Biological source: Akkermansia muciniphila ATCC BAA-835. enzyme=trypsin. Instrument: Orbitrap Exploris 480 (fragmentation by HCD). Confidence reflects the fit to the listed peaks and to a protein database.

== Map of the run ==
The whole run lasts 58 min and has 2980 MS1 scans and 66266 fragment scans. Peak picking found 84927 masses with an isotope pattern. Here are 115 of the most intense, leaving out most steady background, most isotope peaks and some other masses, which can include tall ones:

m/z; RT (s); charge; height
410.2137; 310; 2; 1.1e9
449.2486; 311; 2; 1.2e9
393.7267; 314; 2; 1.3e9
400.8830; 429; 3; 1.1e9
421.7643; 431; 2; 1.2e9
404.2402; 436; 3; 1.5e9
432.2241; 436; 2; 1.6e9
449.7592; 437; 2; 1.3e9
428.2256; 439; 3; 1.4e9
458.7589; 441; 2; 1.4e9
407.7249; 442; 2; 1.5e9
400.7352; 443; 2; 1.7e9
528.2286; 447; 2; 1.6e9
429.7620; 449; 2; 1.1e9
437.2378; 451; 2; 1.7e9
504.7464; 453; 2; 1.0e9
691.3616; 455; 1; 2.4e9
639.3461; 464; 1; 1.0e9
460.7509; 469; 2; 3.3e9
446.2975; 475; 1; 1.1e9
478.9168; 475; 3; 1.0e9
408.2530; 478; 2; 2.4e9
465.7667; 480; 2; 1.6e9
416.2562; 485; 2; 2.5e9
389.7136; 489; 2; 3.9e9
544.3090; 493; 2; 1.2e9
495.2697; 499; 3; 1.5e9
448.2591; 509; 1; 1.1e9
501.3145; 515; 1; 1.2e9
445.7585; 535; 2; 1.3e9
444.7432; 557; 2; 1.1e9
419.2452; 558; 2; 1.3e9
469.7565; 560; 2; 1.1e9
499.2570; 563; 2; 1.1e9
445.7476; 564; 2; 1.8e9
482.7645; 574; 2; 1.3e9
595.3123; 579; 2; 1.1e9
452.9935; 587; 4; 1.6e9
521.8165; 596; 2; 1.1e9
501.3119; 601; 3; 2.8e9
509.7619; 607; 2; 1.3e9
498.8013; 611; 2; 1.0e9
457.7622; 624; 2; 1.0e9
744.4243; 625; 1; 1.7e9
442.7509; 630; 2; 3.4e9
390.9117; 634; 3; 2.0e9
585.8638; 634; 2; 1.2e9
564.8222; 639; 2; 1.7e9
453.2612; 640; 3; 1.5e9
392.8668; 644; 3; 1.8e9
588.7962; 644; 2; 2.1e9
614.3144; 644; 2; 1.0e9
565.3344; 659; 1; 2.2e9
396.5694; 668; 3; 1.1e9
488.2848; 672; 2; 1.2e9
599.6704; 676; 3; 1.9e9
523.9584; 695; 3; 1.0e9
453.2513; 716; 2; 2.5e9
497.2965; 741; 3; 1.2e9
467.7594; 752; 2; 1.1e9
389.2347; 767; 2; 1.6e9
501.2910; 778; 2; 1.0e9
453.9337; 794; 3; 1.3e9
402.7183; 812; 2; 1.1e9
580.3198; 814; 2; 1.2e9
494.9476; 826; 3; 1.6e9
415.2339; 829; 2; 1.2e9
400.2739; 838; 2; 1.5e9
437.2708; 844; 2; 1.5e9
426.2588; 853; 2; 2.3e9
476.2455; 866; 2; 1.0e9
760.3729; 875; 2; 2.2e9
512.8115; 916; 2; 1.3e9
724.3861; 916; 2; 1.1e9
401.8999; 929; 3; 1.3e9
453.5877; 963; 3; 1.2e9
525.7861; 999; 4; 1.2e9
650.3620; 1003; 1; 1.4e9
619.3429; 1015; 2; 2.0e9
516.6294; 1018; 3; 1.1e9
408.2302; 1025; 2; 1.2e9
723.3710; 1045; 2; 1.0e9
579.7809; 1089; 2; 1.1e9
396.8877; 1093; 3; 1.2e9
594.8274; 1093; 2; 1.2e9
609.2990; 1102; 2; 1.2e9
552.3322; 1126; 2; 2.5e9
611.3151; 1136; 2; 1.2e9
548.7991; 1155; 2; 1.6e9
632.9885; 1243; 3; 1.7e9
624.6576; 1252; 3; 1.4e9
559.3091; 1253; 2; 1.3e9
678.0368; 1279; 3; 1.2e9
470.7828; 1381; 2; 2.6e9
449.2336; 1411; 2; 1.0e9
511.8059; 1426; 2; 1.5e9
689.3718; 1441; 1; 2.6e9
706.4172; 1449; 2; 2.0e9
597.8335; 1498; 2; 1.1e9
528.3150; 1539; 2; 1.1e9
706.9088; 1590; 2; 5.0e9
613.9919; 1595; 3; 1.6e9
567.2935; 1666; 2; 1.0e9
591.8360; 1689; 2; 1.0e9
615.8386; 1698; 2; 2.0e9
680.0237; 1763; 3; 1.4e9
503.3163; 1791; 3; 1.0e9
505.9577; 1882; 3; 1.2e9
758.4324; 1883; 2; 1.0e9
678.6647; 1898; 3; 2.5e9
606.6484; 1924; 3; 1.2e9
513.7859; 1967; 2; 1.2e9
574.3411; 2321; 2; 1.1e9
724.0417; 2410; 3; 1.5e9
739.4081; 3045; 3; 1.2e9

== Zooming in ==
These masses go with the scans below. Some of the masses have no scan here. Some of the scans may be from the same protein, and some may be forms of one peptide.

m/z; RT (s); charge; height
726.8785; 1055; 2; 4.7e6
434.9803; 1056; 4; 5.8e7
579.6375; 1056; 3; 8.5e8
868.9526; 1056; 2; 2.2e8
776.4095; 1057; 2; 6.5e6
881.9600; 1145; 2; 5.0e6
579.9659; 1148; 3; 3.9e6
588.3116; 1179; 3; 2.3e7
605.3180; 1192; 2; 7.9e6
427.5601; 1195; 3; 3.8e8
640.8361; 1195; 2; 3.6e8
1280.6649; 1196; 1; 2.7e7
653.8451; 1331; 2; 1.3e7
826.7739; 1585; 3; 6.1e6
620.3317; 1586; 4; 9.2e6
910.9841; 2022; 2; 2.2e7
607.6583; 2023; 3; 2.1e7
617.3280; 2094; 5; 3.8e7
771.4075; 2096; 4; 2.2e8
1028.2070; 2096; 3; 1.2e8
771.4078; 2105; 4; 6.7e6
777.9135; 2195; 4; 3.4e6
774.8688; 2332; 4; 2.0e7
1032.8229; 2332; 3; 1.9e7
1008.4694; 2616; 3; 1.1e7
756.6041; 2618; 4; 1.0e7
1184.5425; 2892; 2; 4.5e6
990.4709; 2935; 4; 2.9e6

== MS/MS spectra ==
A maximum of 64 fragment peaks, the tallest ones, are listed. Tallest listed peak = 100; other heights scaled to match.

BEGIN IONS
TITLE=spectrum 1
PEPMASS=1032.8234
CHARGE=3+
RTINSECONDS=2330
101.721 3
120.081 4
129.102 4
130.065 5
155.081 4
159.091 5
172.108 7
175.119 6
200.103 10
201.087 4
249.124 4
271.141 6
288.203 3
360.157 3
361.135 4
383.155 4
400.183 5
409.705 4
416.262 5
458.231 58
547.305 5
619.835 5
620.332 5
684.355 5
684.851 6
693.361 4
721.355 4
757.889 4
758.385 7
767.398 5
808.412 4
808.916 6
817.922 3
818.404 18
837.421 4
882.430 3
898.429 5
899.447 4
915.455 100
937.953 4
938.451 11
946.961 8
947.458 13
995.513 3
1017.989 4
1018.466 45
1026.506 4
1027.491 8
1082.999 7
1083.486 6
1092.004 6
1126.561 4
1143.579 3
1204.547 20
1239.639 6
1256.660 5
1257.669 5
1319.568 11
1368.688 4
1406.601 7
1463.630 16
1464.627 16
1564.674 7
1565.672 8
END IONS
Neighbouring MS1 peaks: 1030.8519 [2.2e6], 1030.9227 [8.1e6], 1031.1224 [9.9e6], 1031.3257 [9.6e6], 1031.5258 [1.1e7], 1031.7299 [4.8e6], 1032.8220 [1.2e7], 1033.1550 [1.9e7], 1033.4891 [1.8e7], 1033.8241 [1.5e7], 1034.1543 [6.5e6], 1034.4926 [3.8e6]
Putative peptide: QAAEQKKDLMIEFTGSDWCPPC(+71.04)MQLR (high, 90%)
Source protein: Thioredoxin domain (Amuc_0147, B2ULU7)
Peak assignments:
915.455 y7
458.231 y7++
1018.466 y8
1204.547 y9
818.404 y6
1464.627 y12 M+1
1463.630 y12
947.458 b17++ M+1
938.451 b17-NH3++
1319.568 y10
200.103 b2
946.961 b17++
1565.672 y13 M+1
1564.674 y13
1406.601 y11
1082.999 b19-NH3++
172.108 a2
758.385 b13-NH3++
175.119 y1
684.851 b12-NH3++
271.141 b3
808.916 b14-H2O++ M+1
1239.639 b11-NH3
620.332 b11-NH3++
898.429 y7-NH3
416.262 y3
159.091 immonium W
547.305 y4
684.355 b12-H2O++
1257.669 b11 M+1
1256.660 b11
400.183 b4
619.835 b11-H2O++
767.398 b7-NH3
1126.561 b10-NH3
808.412 b14-H2O++
693.361 b12++
409.705 y6++
721.355 y5
383.155 b4-NH3
120.081 immonium F
249.124 int FT
937.953 b17-H2O++
201.087 int AE
361.135 int TGSD
757.889 b13-H2O++
1368.688 b12-NH3
837.421 b15-NH3++
1143.579 b10
288.203 y2
360.157 int DLM
995.513 b9-NH3
882.430 b8-NH3

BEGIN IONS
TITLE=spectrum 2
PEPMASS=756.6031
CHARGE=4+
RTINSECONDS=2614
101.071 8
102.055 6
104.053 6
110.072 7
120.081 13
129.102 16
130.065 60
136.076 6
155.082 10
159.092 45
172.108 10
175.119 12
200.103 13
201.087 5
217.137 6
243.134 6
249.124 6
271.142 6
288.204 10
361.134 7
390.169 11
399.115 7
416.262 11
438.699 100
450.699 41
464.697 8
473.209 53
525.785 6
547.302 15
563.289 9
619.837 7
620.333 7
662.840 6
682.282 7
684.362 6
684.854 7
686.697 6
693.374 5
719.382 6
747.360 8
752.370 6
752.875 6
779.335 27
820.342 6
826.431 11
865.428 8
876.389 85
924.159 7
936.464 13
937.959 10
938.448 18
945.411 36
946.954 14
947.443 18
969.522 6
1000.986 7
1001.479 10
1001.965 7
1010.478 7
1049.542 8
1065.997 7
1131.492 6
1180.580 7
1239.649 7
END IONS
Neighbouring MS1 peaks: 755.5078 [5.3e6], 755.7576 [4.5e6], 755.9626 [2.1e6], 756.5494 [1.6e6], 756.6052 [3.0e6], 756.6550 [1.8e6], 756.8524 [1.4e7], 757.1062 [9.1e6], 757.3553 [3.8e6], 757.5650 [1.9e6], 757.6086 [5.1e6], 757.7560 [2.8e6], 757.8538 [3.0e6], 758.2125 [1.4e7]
Putative peptide: not identified

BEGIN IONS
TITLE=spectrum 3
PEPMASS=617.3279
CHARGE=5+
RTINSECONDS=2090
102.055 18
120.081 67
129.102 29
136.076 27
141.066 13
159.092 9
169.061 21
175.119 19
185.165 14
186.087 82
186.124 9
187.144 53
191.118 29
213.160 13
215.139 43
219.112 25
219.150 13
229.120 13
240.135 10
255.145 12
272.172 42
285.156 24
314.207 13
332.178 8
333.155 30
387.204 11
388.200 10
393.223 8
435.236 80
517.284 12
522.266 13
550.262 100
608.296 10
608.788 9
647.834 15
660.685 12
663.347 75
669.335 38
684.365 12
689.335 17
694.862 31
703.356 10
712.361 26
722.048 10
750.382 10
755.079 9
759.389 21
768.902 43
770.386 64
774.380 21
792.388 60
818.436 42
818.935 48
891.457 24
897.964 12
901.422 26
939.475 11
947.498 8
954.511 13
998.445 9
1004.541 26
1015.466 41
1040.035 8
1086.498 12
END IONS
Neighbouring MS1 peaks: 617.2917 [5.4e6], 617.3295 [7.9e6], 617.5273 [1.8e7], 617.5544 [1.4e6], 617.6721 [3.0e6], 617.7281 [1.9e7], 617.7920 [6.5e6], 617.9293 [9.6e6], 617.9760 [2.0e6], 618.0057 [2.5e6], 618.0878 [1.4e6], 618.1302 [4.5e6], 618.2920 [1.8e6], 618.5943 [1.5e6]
Putative peptide: ANVFSKPDFQKEAQKNFVLVELDYPR (high, 90%)
Source protein: Thioredoxin domain (Amuc_0147, B2ULU7)
Peak assignments:
550.262 y4
186.087 b2
435.236 y3
663.347 y5
120.081 immonium F
792.388 y6
272.172 y2
136.076 immonium Y
1004.541 y8
891.457 y7
285.156 b3
169.061 b2-NH3
774.380 y6-H2O
175.119 y1
102.055 immonium E
185.165 int VL-CO
213.160 int VL
229.120 int VE
255.145 y2-NH3
1040.035 b18++
332.178 y5++
Probably mixed in: FANMTFEAFR [z=2] - b2 219.112, b3 333.155, y3 393.223, y4 522.266, y5 669.335, y6 770.386, y7 901.422, y8 1015.466, y9 1086.498

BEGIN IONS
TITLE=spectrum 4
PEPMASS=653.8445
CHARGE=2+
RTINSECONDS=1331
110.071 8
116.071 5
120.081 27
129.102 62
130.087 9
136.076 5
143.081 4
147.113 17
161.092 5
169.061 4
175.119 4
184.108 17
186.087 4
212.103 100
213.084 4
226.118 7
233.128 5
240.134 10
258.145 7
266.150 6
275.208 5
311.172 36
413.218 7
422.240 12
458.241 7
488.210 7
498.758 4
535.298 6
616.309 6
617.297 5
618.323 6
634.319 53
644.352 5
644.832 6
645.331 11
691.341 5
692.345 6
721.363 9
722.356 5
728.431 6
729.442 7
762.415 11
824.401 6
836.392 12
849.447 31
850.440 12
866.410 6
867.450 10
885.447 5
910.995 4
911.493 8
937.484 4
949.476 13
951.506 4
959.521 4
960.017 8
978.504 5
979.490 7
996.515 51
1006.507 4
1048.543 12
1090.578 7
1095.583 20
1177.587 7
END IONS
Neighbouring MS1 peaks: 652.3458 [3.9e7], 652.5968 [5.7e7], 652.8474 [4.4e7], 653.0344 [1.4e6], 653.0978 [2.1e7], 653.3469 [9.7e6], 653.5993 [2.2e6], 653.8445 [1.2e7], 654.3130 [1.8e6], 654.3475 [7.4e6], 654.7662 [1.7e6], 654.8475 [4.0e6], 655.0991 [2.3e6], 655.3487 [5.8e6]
Putative peptide: (+26.02)-ANVFSKPDFQK (high, 85%); else none of these (very low, 15%)
Source protein: Thioredoxin domain (Amuc_0147, B2ULU7)
Peak assignments:
212.103 b2
129.102 y1-H2O
634.319 y5
996.515 y8
311.172 b3
849.447 y7
120.081 immonium F
1095.583 y9
147.113 y1
184.108 a2
422.240 y3
645.331 prec-NH3++
762.415 y6
130.087 y1-NH3
979.490 y8-NH3
258.145 y2-NH3
458.241 b4
644.832 prec-H2O++
616.309 y5-H2O
885.447 b8
978.504 y8-H2O
617.297 y5-NH3
498.758 y8++

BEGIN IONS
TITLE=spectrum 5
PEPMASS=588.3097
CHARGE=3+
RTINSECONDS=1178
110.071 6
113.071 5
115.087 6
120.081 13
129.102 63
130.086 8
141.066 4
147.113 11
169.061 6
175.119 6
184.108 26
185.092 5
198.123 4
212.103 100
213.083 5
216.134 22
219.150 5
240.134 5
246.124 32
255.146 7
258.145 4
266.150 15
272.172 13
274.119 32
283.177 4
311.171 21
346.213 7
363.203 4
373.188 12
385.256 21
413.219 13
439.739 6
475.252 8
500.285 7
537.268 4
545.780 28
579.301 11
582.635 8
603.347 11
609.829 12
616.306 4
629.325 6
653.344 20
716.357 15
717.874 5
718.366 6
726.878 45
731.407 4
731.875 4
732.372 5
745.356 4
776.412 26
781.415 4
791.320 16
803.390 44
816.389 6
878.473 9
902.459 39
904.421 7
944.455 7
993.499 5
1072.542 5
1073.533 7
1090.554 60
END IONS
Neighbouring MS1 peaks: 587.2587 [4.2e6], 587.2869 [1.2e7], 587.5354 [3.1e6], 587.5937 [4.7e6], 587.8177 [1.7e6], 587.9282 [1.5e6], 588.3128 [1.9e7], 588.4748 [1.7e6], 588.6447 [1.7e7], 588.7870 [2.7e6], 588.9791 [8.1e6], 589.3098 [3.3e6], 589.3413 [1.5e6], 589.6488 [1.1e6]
Against scan 4, this peptide measures about 456.23 Da heavier. The peaks in common include scan 4's b2, b3 and y1. Moved by the same mass, divided by the ion's charge: scan 4's y3 to 878.473 (y7 here), y5 to 1090.554 (y9 here), y8++ to 726.878 (y12++ here).
Putative peptide: (+26.02)-ANVFSKPDFQKEAQK (moderate, 80%); else none of these (very low, 20%)
Source protein: Thioredoxin domain (Amuc_0147, B2ULU7), if the peptide is right
Peak assignments:
212.103 b2
129.102 y1-H2O
1090.554 y9
726.878 y12++
545.780 y9++
184.108 a2
776.412 y13++
216.134 int SK
311.171 b3
653.344 y11++
120.081 immonium F
609.829 y10++
603.347 y5
147.113 y1
878.473 y7
582.635 prec-NH3+++
475.252 y4
130.086 y1-NH3
1073.533 y9-NH3
439.739 y7++
718.366 y12-NH3++
717.874 y12-H2O++
993.499 y8
1072.542 y9-H2O
745.356 int PDFQKE
363.203 int FSK
258.145 y2-NH3
731.407 y6
537.268 y9-NH3++
616.306 int PDFQK
198.123 int SK-H2O
283.177 a3

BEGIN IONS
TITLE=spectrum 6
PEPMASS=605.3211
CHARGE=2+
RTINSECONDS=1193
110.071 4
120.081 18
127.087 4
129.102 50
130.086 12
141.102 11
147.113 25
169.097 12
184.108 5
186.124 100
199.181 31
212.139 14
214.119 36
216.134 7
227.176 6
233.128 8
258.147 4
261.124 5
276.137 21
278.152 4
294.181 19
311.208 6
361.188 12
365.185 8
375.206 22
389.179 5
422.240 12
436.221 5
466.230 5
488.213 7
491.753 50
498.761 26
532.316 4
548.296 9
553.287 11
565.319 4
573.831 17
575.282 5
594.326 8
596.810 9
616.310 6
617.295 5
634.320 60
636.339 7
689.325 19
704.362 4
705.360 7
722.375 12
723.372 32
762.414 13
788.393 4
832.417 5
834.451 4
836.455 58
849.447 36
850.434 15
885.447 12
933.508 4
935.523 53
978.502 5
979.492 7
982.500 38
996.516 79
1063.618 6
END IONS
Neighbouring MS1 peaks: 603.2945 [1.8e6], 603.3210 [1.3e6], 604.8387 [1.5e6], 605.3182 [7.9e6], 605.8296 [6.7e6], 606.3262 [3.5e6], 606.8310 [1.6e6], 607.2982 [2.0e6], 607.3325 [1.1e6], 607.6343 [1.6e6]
Compared with scan 4, this peptide measures about 97.05 Da lighter. Shared peaks include that scan's y1, y3, y5, y6, y7, y8 and y8++. Shifted by that mass: scan 4's b3 to 214.119 (b2 here), b4 to 361.188 (b3 here), b8 to 788.393 (b7 here).
Putative peptide: NVFSKPDFQK (very high, 99%)
Source protein: Thioredoxin domain (Amuc_0147, B2ULU7)
Peak assignments:
186.124 a2
996.516 y8
634.320 y5
129.102 y1-H2O
214.119 b2
849.447 y7
498.761 y8++
147.113 y1
120.081 immonium F
762.414 y6
130.086 y1-NH3
422.240 y3
361.188 b3
548.296 y9++
596.810 prec-NH3++
488.213 int PDFQ
216.134 int SK
979.492 y8-NH3
616.310 y5-H2O
832.417 y7-NH3
978.502 y8-H2O
617.295 y5-NH3
788.393 b7
258.147 y2-NH3

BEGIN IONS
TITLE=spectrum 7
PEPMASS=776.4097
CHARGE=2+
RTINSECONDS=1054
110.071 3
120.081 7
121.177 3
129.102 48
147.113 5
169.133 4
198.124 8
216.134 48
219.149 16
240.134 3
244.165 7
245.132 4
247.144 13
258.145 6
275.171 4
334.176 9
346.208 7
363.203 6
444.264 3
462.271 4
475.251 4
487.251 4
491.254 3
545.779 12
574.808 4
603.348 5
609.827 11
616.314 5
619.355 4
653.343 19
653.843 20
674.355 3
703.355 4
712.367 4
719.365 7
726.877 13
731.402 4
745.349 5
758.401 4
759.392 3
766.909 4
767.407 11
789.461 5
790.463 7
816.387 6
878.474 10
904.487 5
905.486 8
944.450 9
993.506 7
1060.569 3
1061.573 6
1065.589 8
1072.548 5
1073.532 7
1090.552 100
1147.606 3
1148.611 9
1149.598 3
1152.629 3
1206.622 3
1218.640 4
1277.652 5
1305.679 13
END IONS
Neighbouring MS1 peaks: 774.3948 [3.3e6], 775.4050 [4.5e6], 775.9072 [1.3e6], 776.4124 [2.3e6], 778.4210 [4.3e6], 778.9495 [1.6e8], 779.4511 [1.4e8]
Putative peptide: VFSKPDFQKEAQK (very high, 99%)
Source protein: Thioredoxin domain (Amuc_0147, B2ULU7)
Peak assignments:
1090.552 y9
216.134 int SK
129.102 y1-H2O
653.843 y11++ M+1
653.343 y11++
219.149 a2
726.877 y12++
247.144 b2
1305.679 y11
545.779 y9++
767.407 prec-H2O++
609.827 y10++
878.474 y7
334.176 b3
198.124 int SK-H2O
346.208 y3
1073.532 y9-NH3
120.081 immonium F
993.506 y8
363.203 int FSK
258.145 y2-NH3
1072.548 y9-H2O
745.349 int PDFQKE
147.113 y1
1277.652 b11
603.348 y5
1218.640 y10
475.251 y4
462.271 b4
275.171 y2
731.402 y6
703.355 b12++
444.264 b4-H2O
674.355 b6
1206.622 b10

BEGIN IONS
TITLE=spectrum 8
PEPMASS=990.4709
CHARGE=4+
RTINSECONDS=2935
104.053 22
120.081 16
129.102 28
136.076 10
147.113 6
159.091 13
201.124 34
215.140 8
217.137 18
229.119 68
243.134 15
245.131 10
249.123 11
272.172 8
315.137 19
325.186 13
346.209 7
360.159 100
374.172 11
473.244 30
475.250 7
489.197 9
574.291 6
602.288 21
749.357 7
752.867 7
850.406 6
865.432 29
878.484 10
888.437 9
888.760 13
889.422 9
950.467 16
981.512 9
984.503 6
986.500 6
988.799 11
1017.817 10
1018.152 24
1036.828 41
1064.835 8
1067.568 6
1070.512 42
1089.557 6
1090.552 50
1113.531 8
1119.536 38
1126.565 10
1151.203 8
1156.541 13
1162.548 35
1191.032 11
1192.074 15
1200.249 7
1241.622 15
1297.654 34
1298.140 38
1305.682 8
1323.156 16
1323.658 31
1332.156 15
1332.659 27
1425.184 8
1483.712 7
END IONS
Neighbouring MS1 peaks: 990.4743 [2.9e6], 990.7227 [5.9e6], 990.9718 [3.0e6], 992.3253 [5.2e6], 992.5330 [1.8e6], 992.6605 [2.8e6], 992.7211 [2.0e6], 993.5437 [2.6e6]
Putative peptide: DLMIEFTGSDWCPPCM(+15.99)QLRAN(-17.03)VFSKPDFQKEAQK (very low, 20%); else DLMIEFTGSDWCPPCM(+15.99)Q(-17.03)LRANVFSKPDFQKEAQK (very low, 10%); else none of these (moderate, 70%)
Localization is not certain.
Source protein: Thioredoxin domain (Amuc_0147, B2ULU7), if the peptide is right
Peak assignments under the best match:
360.159 b3
229.119 b2
1090.552 y9
201.124 a2
473.244 b4
129.102 y1-H2O
1332.659 y23++
1018.152 y26+++
104.053 immonium M
602.288 b5
217.137 int LM-CO
120.081 immonium F
243.134 int IE
159.091 immonium W
888.760 y23+++
249.123 int FT
374.172 int MIE
878.484 y7
245.131 int LM
889.422 b8-H2O
215.140 int IE-CO
1305.682 y11
749.357 b6
475.250 y4
346.209 y3
574.291 a5
850.406 b7
147.113 y1

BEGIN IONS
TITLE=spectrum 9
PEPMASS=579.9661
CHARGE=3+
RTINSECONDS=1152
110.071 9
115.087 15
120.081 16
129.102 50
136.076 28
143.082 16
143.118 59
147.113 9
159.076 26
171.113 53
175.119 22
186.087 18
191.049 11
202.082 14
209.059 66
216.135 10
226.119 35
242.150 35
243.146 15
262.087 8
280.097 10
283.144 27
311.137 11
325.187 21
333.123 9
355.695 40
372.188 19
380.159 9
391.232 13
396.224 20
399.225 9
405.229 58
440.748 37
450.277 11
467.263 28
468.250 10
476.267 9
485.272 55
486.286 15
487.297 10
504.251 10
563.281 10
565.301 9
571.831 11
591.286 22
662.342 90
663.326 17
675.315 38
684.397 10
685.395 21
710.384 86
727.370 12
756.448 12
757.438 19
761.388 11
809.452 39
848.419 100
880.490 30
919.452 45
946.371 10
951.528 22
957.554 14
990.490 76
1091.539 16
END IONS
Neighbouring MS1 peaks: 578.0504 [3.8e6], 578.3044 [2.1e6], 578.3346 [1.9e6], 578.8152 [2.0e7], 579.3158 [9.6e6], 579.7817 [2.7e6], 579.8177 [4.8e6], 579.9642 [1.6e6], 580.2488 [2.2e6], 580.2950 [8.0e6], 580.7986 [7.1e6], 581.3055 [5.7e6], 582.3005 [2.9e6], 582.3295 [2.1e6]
Putative peptide: ANVFSKPDFQK(+42.01)EASK (low, 40%); else none of these (low, 60%)
Source protein: a variant or close relative of Thioredoxin domain (Amuc_0147, B2ULU7), if the peptide is right
Peak assignments:
143.118 immonium K(ac)
129.102 y1-H2O
186.087 b2
120.081 immonium F
1091.539 y9
727.370 y12++
216.135 y2-H2O
147.113 y1
Probably mixed in: YFSVASGGGTGR [z=2] - y1 175.119, b2 311.137, y6 504.251, y7 591.286, y9 761.388, y10 848.419

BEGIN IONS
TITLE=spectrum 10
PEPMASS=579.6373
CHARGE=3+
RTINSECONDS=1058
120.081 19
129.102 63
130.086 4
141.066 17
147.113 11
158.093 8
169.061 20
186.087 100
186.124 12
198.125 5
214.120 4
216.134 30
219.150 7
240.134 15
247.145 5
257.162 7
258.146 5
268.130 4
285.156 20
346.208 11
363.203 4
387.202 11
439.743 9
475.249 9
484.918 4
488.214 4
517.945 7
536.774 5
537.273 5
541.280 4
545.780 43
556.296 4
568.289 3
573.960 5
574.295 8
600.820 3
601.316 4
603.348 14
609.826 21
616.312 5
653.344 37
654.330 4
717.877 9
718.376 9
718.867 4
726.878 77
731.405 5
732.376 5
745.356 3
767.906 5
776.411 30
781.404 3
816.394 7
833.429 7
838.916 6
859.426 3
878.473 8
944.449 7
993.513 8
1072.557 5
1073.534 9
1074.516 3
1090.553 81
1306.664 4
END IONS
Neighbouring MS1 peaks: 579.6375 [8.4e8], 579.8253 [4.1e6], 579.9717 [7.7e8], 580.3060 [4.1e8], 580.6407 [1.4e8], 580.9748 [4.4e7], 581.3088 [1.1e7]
Relative to scan 7, the neutral mass is about 185.09 Da heavier. The peaks in common include that scan's y5, y6, y7, y9, y9++, y10++, y11++ and y12++. Shifted by that mass: that scan's b6 to 859.426 (b8 here).
Putative peptide: ANVFSKPDFQKEAQK (very high, 99%)
Source protein: Thioredoxin domain (Amuc_0147, B2ULU7)
Peak assignments:
186.087 b2
1090.553 y9
726.878 y12++
129.102 y1-H2O
545.780 y9++
653.344 y11++
776.411 y13++
216.134 int SK
609.826 y10++
169.061 b2-NH3
285.156 b3
120.081 immonium F
603.348 y5
186.124 int NV-CO
346.208 y3
147.113 y1
718.376 y12-H2O++ M+1
717.877 y12-H2O++
1073.534 y9-NH3
439.743 y7++
475.249 y4
878.473 y7
158.093 a2
574.295 prec-NH3+++ M+1
219.150 int VF-CO
833.429 y14++
517.945 y13+++
257.162 a3
198.125 int SK-H2O
537.273 y9-H2O++ M+1
616.312 int PDFQK
767.906 y13-NH3++
247.145 int VF
258.146 y2-NH3
731.405 y6
536.774 y9-H2O++
573.960 prec-NH3+++
363.203 int FSK
484.918 y12+++
214.120 int NV
130.086 y1-NH3
488.214 int PDFQ
268.130 b3-NH3
601.316 y10-NH3++
600.820 y10-H2O++
745.356 int PDFQKE
859.426 b8

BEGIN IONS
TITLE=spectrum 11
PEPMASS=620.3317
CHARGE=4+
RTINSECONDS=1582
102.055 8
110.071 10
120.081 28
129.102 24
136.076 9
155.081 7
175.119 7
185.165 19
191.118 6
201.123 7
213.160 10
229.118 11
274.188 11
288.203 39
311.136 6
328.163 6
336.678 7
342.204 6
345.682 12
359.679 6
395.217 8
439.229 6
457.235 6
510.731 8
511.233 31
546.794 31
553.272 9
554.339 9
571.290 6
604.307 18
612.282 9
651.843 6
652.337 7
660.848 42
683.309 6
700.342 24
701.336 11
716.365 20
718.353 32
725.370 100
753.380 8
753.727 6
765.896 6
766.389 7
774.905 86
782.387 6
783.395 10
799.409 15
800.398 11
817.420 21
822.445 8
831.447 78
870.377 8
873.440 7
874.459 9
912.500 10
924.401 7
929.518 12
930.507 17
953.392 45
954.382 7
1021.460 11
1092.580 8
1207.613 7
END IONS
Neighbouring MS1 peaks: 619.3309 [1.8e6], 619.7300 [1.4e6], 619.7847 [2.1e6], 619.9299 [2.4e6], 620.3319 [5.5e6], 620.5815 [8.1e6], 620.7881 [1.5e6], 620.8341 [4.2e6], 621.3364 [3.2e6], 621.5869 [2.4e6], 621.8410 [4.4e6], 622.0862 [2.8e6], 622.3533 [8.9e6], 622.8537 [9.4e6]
Putative peptide: EAQKNFVLVELDYPRGKEQSK (very high, 99%)
Source protein: Thioredoxin domain (Amuc_0147, B2ULU7)
Peak assignments:
725.370 y12++
774.905 y13++
831.447 y14++
660.848 y11++
718.353 b6
546.794 y9++
120.081 immonium F
129.102 y1-H2O
700.342 b6-H2O
817.420 b7
716.365 y12-H2O++
185.165 int VL-CO
604.307 y10++
930.507 b8
799.409 b7-H2O
929.518 y8
229.118 int VE
800.398 b7-NH3
912.500 b8-H2O
213.160 int VL
136.076 immonium Y
553.272 b5-H2O
1092.580 y9
822.445 y14-H2O++
102.055 a1
201.123 int VE-CO
1207.613 y10
766.389 b13-H2O++
652.337 y11-NH3++
359.679 b6++
571.290 b5
765.896 y13-H2O++
342.204 int LVE
439.229 b4-H2O
311.136 b3-H2O
651.843 y11-H2O++

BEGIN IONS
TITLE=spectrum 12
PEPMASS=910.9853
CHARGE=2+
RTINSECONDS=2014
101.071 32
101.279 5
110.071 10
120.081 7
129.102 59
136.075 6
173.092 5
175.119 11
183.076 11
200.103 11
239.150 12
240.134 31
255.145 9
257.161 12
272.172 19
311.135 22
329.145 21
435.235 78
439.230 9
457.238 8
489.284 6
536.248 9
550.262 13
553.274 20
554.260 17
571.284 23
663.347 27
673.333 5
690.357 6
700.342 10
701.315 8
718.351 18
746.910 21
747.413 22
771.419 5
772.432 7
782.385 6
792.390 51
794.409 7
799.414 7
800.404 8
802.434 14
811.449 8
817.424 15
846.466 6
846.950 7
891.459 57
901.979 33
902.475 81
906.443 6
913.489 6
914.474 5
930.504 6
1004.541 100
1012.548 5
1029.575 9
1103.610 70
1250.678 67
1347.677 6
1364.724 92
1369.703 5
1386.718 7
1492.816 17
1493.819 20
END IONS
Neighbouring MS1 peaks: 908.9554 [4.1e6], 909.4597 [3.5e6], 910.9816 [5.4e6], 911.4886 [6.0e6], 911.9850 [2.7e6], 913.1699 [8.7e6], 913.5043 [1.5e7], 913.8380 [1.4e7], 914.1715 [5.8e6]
Relative to scan 11, this peptide measures about 657.34 Da lighter. Shared peaks include scan 11's b5, b6, b7 and b8. Moved by the same mass: scan 11's y8 to 272.172 (y2 here), y9 to 435.235 (y3 here), y10 to 550.262 (y4 here).
Putative peptide: EAQKNFVLVELDYPR (very high, 99%)
Source protein: Thioredoxin domain (Amuc_0147, B2ULU7)
Peak assignments:
1004.541 y8
1364.724 y11
902.475 prec-NH3++
435.235 y3
1103.610 y9
1250.678 y10
891.459 y7
792.390 y6
901.979 prec-H2O++
101.071 immonium Q
663.347 y5
571.284 b5
747.413 y12++ M+1
311.135 b3-H2O
746.910 y12++
329.145 b3
1493.819 y12 M+1
553.274 b5-H2O
272.172 y2
718.351 b6
1492.816 y12
554.260 b5-NH3
817.424 b7
802.434 y13-NH3++
550.262 y4
257.161 int QK
183.076 b2-H2O
175.119 y1
200.103 int AQ
700.342 b6-H2O
255.145 y2-NH3
1029.575 b9
439.230 b4-H2O
457.238 b4
120.081 immonium F
1386.718 b12
799.414 b7-H2O
846.466 y14++
930.504 b8
690.357 a6
136.075 immonium Y
489.284 int KNFV
173.092 a2
1369.703 b12-NH3
1012.548 b9-NH3

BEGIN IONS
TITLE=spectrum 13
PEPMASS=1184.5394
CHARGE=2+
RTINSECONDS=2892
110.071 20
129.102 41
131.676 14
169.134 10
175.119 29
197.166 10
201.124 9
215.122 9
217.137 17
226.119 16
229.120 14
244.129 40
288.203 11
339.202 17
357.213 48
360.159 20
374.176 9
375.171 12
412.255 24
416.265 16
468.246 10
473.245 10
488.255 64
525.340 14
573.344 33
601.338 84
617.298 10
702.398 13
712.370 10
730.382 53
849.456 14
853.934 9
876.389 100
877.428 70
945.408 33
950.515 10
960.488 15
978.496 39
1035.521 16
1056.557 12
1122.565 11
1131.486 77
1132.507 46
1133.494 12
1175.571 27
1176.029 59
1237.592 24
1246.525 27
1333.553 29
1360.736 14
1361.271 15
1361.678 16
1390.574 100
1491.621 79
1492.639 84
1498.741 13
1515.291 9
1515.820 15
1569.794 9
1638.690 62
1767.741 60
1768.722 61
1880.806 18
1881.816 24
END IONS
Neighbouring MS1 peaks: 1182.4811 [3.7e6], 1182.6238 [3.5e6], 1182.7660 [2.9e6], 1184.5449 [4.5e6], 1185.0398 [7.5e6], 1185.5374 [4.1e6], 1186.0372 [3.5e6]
Putative peptide: not identified

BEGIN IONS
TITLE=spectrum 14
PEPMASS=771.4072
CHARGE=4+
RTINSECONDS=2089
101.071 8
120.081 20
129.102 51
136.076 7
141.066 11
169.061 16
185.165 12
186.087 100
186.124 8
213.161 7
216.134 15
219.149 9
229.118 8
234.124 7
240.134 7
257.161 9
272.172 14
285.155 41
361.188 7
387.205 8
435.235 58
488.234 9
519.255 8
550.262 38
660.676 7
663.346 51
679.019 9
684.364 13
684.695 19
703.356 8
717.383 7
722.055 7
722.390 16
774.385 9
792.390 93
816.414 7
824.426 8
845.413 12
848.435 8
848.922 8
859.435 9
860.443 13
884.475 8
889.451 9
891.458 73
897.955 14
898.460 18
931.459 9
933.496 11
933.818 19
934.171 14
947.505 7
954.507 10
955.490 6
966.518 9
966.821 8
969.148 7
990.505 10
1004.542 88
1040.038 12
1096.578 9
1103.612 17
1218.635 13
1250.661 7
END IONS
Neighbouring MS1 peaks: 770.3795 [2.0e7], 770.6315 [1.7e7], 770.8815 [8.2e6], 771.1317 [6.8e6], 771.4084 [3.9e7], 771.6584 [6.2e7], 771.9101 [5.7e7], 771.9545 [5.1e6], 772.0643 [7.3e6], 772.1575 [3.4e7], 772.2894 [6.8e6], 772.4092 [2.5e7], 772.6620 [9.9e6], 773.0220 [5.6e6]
The same neutral mass as scan 3, in a different charge state and at about the same time. Recurring here: scan 3's b18++, y2, y3, y4, y5, y6, y7 and y8.
Putative peptide: ANVFSKPDFQKEAQKNFVLVELDYPR (very high, 99%)
Source protein: Thioredoxin domain (Amuc_0147, B2ULU7)
Peak assignments:
186.087 b2
792.390 y6
1004.542 y8
891.458 y7
435.235 y3
663.346 y5
285.155 b3
550.262 y4
120.081 immonium F
1103.612 y9
169.061 b2-NH3
216.134 int SK
272.172 y2
1218.635 y20++
1040.038 b18++
185.165 int VL-CO
933.496 y23+++
990.505 b17++
774.385 y6-H2O
859.435 b8
1096.578 b19++
966.518 y24+++
257.161 a3
101.071 immonium Q
884.475 y22+++
229.118 int VE
519.255 b5
136.076 immonium Y
660.676 b17+++
361.188 int NVF
213.161 int VL

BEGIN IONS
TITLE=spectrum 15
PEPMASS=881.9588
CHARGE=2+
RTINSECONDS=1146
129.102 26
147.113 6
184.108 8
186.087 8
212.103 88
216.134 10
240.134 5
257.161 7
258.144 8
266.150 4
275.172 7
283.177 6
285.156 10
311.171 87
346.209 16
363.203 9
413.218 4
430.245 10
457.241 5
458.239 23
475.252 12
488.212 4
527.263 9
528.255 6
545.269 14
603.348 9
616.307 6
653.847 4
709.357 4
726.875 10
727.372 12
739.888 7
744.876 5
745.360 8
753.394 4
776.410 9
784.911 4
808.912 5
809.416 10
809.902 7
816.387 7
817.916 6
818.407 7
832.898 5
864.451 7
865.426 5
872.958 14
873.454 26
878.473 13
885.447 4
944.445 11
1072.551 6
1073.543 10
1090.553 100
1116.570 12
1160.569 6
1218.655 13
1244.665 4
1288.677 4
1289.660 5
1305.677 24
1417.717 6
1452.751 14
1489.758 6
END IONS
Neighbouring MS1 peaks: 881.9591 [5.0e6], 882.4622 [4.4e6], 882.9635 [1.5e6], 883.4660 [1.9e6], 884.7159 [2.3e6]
Relative to scan 10, the neutral mass is about 26.01 Da heavier. The peaks in common include that scan's y1, y3, y4, y5, y7, y9, y12++ and y13++. Moved by the same mass: that scan's b2 to 212.103, b3 to 311.171, b8 to 885.447.
Putative peptide: (+26.02)-ANVFSKPDFQKEAQK (high, 85%); else none of these (very low, 15%)
Source protein: Thioredoxin domain (Amuc_0147, B2ULU7)
Peak assignments:
1090.553 y9
212.103 b2
311.171 b3
129.102 y1-H2O
873.454 prec-NH3++
1305.677 y11
458.239 b4
346.209 y3
872.958 prec-H2O++
1452.751 y12
545.269 b5
1218.655 y10
878.473 y7
727.372 y12++ M+1
475.252 y4
430.245 a4
726.875 y12++
809.416 b14++ M+1
216.134 int SK
776.410 y13++
603.348 y5
527.263 b5-H2O
363.203 int FSK
184.108 a2
258.144 y2-NH3
275.172 y2
257.161 y2-H2O
1072.551 y9-H2O
283.177 a3
616.307 int PDFQK
1160.569 b10
147.113 y1
1417.717 b12
808.912 b14++
457.241 y4-H2O
744.876 b13++
885.447 b8
709.357 b12++
1288.677 b11
753.394 b7-NH3
488.212 int PDFQ

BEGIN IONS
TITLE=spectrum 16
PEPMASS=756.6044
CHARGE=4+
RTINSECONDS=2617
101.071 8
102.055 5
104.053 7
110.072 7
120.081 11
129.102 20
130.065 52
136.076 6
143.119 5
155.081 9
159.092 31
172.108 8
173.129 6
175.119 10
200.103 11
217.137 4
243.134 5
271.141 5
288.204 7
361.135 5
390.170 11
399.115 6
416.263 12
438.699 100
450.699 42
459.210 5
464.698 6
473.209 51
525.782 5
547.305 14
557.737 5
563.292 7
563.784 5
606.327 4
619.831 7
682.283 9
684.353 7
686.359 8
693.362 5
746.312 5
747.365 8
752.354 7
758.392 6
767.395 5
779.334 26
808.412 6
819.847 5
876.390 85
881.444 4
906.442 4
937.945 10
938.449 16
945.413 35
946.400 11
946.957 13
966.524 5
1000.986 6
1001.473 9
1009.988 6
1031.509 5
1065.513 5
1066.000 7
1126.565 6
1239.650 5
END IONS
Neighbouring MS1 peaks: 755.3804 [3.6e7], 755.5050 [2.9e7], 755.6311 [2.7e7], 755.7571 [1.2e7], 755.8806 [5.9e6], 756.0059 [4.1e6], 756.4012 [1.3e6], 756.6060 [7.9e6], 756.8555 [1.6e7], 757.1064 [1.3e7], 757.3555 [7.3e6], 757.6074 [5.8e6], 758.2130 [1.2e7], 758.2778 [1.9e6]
Putative peptide: no confident match

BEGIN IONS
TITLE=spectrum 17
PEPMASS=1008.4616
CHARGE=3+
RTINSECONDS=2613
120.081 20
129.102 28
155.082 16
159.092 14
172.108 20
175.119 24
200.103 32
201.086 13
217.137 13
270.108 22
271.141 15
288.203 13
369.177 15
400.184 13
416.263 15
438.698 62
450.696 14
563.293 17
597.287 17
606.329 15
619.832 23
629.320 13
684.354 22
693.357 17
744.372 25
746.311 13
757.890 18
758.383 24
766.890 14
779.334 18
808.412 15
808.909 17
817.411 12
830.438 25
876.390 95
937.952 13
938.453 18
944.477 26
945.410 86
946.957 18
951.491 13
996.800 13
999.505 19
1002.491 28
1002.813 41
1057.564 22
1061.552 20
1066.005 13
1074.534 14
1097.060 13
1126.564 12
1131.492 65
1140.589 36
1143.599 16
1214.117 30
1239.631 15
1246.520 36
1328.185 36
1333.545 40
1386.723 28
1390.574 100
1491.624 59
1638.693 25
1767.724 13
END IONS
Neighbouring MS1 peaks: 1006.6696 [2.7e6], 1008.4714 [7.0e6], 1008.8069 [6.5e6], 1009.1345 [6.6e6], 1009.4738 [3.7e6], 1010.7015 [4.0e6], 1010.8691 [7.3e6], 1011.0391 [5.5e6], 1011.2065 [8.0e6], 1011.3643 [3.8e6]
Putative peptide: no peptide assigned

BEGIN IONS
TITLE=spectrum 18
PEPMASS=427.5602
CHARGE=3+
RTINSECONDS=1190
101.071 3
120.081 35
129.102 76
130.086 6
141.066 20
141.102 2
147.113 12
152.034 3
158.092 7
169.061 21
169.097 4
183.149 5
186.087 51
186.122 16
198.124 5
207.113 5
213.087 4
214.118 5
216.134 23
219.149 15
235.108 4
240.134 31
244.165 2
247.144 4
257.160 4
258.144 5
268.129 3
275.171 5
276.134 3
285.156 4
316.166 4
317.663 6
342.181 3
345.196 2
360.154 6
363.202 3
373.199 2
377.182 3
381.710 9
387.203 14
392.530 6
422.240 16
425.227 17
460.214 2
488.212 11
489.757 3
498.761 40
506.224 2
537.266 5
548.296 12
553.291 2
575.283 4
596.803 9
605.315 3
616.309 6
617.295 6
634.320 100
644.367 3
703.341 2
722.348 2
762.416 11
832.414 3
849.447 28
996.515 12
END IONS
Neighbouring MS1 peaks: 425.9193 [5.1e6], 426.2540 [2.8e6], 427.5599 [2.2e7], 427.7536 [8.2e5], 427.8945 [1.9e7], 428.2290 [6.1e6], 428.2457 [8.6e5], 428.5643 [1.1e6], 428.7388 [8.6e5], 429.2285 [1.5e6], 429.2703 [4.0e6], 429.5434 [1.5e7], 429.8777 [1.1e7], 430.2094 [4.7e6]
Against scan 4, the neutral mass is about 26.02 Da lighter. Shared peaks include scan 4's y1, y3, y5, y6, y7, y8 and y8++. Moved by the same mass: scan 4's b2 to 186.087, b3 to 285.156.
Putative peptide: ANVFSKPDFQK (very high, 99%)
Source protein: Thioredoxin domain (Amuc_0147, B2ULU7)
Peak assignments:
634.320 y5
129.102 y1-H2O
186.087 b2
498.761 y8++
120.081 immonium F
849.447 y7
216.134 int SK
169.061 b2-NH3
425.227 y7++
186.122 int NV-CO
422.240 y3
219.149 int VF-CO
996.515 y8
147.113 y1
548.296 y9++
488.212 int PDFQ
762.416 y6
596.803 y10-NH3++
381.710 y6++
158.092 a2
130.086 y1-NH3
617.295 y5-NH3
616.309 y5-H2O
360.154 int PDF
317.663 y5++
537.266 y4
207.113 int FS-CO
258.144 y2-NH3
214.118 int NV
198.124 int SK-H2O
275.171 y2
285.156 b3
247.144 int VF
235.108 int FS
257.160 a3
213.087 int PD
489.757 y8-H2O++
832.414 y7-NH3
605.315 y10++
276.134 int FQ
363.202 int FSK
101.071 immonium Q
268.129 b3-NH3
373.199 y6-NH3++

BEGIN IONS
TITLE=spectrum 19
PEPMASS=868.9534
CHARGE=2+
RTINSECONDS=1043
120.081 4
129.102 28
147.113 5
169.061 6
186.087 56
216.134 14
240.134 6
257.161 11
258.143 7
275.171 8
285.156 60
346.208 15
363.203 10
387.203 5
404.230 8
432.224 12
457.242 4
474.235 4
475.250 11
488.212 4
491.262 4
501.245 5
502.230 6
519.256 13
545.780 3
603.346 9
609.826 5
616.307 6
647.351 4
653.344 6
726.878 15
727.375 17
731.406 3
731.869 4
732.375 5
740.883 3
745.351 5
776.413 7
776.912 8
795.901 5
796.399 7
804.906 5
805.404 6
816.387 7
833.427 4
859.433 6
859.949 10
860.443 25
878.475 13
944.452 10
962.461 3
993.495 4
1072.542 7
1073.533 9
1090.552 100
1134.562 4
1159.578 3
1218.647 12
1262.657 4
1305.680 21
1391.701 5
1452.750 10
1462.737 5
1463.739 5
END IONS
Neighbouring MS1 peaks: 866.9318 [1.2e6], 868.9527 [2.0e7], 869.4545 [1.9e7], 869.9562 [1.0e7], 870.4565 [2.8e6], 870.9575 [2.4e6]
Same neutral mass as scan 10, in a different charge state and at about the same time. Recurring here: that scan's y7, y9, y9++, y10++, y11++, y12++, y13++ and y14++.
Putative peptide: ANVFSKPDFQKEAQK (very high, 99%)
Source protein: Thioredoxin domain (Amuc_0147, B2ULU7)
Peak assignments:
1090.552 y9
285.156 b3
186.087 b2
129.102 y1-H2O
860.443 prec-NH3++
1305.680 y11
727.375 b7-NH3
346.208 y3
726.878 y12++
216.134 int SK
519.256 b5
878.475 y7
1218.647 y10
432.224 b4
475.250 y4
257.161 a3
363.203 int FSK
1452.750 y12
859.949 prec-H2O++
1073.533 y9-NH3
603.346 y5
776.912 y13++ M+1
404.230 a4
275.171 y2
776.413 y13++
796.399 b14++ M+1
1072.542 y9-H2O
258.143 y2-NH3
502.230 b5-NH3
653.344 y11++
616.307 int PDFQK
859.433 b8
169.061 b2-NH3
609.826 y10++
1463.739 b13 M+1
1462.737 b13
732.375 b13++ M+1
745.351 int PDFQKE
795.901 b14++
147.113 y1
1391.701 b12
501.245 b5-H2O
647.351 b6
833.427 y14++
457.242 y4-H2O
1134.562 b10
488.212 int PDFQ
731.869 b13++
993.495 y8
120.081 immonium F
491.262 a5
1262.657 b11
731.406 y6
545.780 y9++

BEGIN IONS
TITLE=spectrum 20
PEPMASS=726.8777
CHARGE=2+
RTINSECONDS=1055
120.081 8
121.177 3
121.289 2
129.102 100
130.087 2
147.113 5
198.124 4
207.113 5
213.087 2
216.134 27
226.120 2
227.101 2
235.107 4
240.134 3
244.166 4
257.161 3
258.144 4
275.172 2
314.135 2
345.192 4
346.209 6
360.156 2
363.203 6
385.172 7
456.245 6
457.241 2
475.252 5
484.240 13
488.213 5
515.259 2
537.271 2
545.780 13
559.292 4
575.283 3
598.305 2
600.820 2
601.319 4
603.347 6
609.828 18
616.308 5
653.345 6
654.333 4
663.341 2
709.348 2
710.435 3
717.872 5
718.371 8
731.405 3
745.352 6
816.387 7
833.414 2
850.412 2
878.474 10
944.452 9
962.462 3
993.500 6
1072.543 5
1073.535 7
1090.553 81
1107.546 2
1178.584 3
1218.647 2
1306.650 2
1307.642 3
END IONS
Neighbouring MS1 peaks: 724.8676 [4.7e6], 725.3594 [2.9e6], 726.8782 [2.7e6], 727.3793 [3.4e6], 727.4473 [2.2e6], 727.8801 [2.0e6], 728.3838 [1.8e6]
Compared with scan 7, the neutral mass is about 99.06 Da lighter. Recurring here: scan 7's y6, y7, y8, y9, y9++, y10, y10++ and y11++. Moved by the same mass: scan 7's b3 to 235.107 (b2 here), b4 to 363.203 (b3 here), b6 to 575.283 (b5 here), b10 to 1107.546 (b9 here), b11 to 1178.584 (b10 here).
Putative peptide: FSKPDFQKEAQK (very high, 99%)
Source protein: Thioredoxin domain (Amuc_0147, B2ULU7)
Peak assignments:
129.102 y1-H2O
1090.553 y9
216.134 int SK
609.828 y10++
545.780 y9++
878.474 y7
718.371 prec-NH3++
120.081 immonium F
1073.535 y9-NH3
346.209 y3
653.345 y11++
363.203 b3
603.347 y5
745.352 int PDFQKE
993.500 y8
147.113 y1
488.213 int PDFQ
616.308 int PDFQK
207.113 a2
1072.543 y9-H2O
475.252 y4
717.872 prec-H2O++
198.124 int SK-H2O
235.107 b2
601.319 y10-NH3++
345.192 b3-H2O
258.144 y2-NH3
257.161 y2-H2O
731.405 y6
575.283 b5
1307.642 b11 M+1
1178.584 b10
213.087 int PD
275.172 y2
130.087 y1-NH3
360.156 int PDF
1218.647 y10
1306.650 b11
1107.546 b9
850.412 b7
600.820 y10-H2O++
457.241 y4-H2O
537.271 y9-NH3++

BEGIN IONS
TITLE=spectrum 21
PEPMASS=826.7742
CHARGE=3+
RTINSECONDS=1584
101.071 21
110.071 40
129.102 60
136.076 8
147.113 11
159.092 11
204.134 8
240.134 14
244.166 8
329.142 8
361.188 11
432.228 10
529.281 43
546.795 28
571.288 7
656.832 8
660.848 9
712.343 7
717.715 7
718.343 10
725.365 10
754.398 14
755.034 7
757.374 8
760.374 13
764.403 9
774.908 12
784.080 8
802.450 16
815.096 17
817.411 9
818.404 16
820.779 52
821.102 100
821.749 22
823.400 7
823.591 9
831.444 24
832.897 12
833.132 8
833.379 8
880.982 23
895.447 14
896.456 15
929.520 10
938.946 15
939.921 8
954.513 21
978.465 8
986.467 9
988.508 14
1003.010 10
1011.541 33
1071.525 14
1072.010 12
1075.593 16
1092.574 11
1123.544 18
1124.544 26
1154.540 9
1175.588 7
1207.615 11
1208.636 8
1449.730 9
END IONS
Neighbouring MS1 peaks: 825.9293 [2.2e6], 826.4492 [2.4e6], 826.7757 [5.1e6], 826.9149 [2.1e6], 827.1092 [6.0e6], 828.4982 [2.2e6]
The same neutral mass as scan 11, at another charge and at about the same time. Recurring here: that scan's y8, y9, y9++, y10, y11++, y12++, y13++ and y14++.
Putative peptide: EAQKNFVLVELDYPRGKEQSK (very high, 99%)
Source protein: Thioredoxin domain (Amuc_0147, B2ULU7)
Peak assignments:
821.102 prec-NH3+++
129.102 y1-H2O
820.779 prec-H2O+++
1011.541 y17++
546.795 y9++
831.444 y14++
880.982 y15++
954.513 y16++
101.071 immonium Q
1075.593 y18++
774.908 y13++
1207.615 y10
147.113 y1
1092.574 y9
361.188 int NFV
929.520 y8
718.343 b6
725.365 y12++
1003.010 y17-NH3++
817.411 b7
660.848 y11++
1449.730 y12
136.076 immonium Y
329.142 b3
571.288 b5
Probably mixed in: SLQGLHQMPMPPMGK [z=2] - y2 204.134, y4 432.228, y5 529.281, y7 757.374, b7 764.403, b8 895.447, b10 1123.544

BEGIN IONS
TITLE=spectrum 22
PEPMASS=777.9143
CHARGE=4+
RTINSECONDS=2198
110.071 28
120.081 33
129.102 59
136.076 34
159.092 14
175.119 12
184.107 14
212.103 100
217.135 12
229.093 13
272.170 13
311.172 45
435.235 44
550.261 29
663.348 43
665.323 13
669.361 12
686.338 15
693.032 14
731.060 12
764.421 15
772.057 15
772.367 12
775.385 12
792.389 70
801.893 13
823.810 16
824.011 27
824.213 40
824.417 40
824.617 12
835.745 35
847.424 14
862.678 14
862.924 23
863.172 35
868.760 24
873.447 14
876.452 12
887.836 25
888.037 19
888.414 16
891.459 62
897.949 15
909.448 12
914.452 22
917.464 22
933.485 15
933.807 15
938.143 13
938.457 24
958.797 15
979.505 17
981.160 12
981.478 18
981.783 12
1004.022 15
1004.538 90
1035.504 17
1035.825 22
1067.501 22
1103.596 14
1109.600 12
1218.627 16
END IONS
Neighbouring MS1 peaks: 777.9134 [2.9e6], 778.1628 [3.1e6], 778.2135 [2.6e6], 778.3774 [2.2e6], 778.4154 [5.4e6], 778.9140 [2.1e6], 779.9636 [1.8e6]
Compared with scan 3, this peptide measures about 26.02 Da heavier. Shared peaks include that scan's y1, y2, y3, y4, y5, y6, y7 and y8.
Putative peptide: (+26.02)-ANVFSKPDFQKEAQKNFVLVELDYPR (high, 85%); else none of these (very low, 15%)
Source protein: Thioredoxin domain (Amuc_0147, B2ULU7)
Peak assignments:
212.103 b2
1004.538 y8
792.389 y6
891.459 y7
311.172 b3
435.235 y3
663.348 y5
136.076 immonium Y
120.081 immonium F
550.261 y4
1218.627 y20++
933.485 y23+++
184.107 a2
1103.596 y9
873.447 y7-H2O
693.032 y17+++
272.170 y2
1109.600 b19++
175.119 y1

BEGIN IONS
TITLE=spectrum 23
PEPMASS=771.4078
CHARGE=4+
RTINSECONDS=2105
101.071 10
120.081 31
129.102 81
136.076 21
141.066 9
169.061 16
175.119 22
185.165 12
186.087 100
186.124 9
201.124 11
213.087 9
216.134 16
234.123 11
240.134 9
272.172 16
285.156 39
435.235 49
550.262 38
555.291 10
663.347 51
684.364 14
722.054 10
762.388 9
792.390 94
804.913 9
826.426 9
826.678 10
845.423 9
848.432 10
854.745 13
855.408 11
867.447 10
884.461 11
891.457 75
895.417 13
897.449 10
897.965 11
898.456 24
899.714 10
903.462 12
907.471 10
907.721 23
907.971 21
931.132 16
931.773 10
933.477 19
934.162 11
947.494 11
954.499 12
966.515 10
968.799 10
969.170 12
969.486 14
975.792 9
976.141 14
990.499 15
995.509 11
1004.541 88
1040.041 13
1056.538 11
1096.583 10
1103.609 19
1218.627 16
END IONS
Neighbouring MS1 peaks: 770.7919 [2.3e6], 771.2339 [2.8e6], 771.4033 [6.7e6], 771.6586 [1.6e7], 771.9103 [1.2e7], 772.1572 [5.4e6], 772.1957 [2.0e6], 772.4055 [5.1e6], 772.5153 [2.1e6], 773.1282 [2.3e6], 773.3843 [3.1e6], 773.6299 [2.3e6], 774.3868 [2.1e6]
The same neutral mass as scan 3, at another charge and at about the same time. Recurring here: that scan's y1, y2, y3, y4, y5, y6, y7 and y8.
Putative peptide: ANVFSKPDFQKEAQKNFVLVELDYPR (very high, 99%)
Source protein: Thioredoxin domain (Amuc_0147, B2ULU7)
Peak assignments:
186.087 b2
792.390 y6
1004.541 y8
891.457 y7
663.347 y5
435.235 y3
285.156 b3
550.262 y4
120.081 immonium F
175.119 y1
907.971 b16-H2O++
136.076 immonium Y
1103.609 y9
272.172 y2
1218.627 y20++
169.061 b2-NH3
216.134 int SK
990.499 b17++
1040.041 b18++
884.461 y22+++
101.071 immonium Q
1096.583 b19++
966.515 y24+++
213.087 int PD

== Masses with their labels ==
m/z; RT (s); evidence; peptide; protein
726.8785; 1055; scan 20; FSKPDFQKEAQK; Thioredoxin domain (B2ULU7)
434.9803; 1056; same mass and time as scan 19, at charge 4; ANVFSKPDFQKEAQK; Thioredoxin domain (B2ULU7)
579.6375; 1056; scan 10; ANVFSKPDFQKEAQK; Thioredoxin domain (B2ULU7)
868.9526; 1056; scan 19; ANVFSKPDFQKEAQK; Thioredoxin domain (B2ULU7)
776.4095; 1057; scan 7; VFSKPDFQKEAQK; Thioredoxin domain (B2ULU7)
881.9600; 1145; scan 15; (+26.02)-ANVFSKPDFQKEAQK; Thioredoxin domain (B2ULU7)
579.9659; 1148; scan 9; ANVFSKPDFQK(+42.01)EASK (only a guess); a variant or close relative of Thioredoxin domain (B2ULU7), if the peptide is right
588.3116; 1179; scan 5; (+26.02)-ANVFSKPDFQKEAQK (uncertain); Thioredoxin domain (B2ULU7), if the peptide is right
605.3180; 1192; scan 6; NVFSKPDFQK; Thioredoxin domain (B2ULU7)
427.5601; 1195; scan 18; ANVFSKPDFQK; Thioredoxin domain (B2ULU7)
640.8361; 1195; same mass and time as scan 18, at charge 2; ANVFSKPDFQK; Thioredoxin domain (B2ULU7)
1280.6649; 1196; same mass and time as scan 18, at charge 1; ANVFSKPDFQK; Thioredoxin domain (B2ULU7)
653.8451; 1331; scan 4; (+26.02)-ANVFSKPDFQK; Thioredoxin domain (B2ULU7)
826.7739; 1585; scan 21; EAQKNFVLVELDYPRGKEQSK; Thioredoxin domain (B2ULU7)
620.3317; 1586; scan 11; EAQKNFVLVELDYPRGKEQSK; Thioredoxin domain (B2ULU7)
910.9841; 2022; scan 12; EAQKNFVLVELDYPR; Thioredoxin domain (B2ULU7)
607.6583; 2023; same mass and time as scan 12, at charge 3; EAQKNFVLVELDYPR; Thioredoxin domain (B2ULU7)
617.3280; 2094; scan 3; ANVFSKPDFQKEAQKNFVLVELDYPR; Thioredoxin domain (B2ULU7)
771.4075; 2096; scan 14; ANVFSKPDFQKEAQKNFVLVELDYPR; Thioredoxin domain (B2ULU7)
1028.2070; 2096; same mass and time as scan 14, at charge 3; ANVFSKPDFQKEAQKNFVLVELDYPR; Thioredoxin domain (B2ULU7)
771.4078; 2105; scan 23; ANVFSKPDFQKEAQKNFVLVELDYPR; Thioredoxin domain (B2ULU7)
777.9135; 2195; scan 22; (+26.02)-ANVFSKPDFQKEAQKNFVLVELDYPR; Thioredoxin domain (B2ULU7)
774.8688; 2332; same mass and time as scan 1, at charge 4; QAAEQKKDLMIEFTGSDWCPPC(+71.04)MQLR; Thioredoxin domain (B2ULU7)
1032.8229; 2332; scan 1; QAAEQKKDLMIEFTGSDWCPPC(+71.04)MQLR; Thioredoxin domain (B2ULU7)
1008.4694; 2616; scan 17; unlabelled; -
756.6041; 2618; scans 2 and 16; unlabelled; -
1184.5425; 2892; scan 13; unlabelled; -
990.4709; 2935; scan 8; DLMIEFTGSDWCPPCM(+15.99)QLRAN(-17.03)VFSKPDFQKEAQK (only a guess); Thioredoxin domain (B2ULU7), if the peptide is right

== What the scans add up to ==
- Scans 1, 3, 4, 6, 7, 10, 11, 12, 14, 15, 18, 19, 20, 21, 22 and 23: 9 peptides of Thioredoxin domain (Amuc_0147, B2ULU7). These scans cover residues 33-90 of its 321 residues. Scans 5, 8 and 9 may belong here too.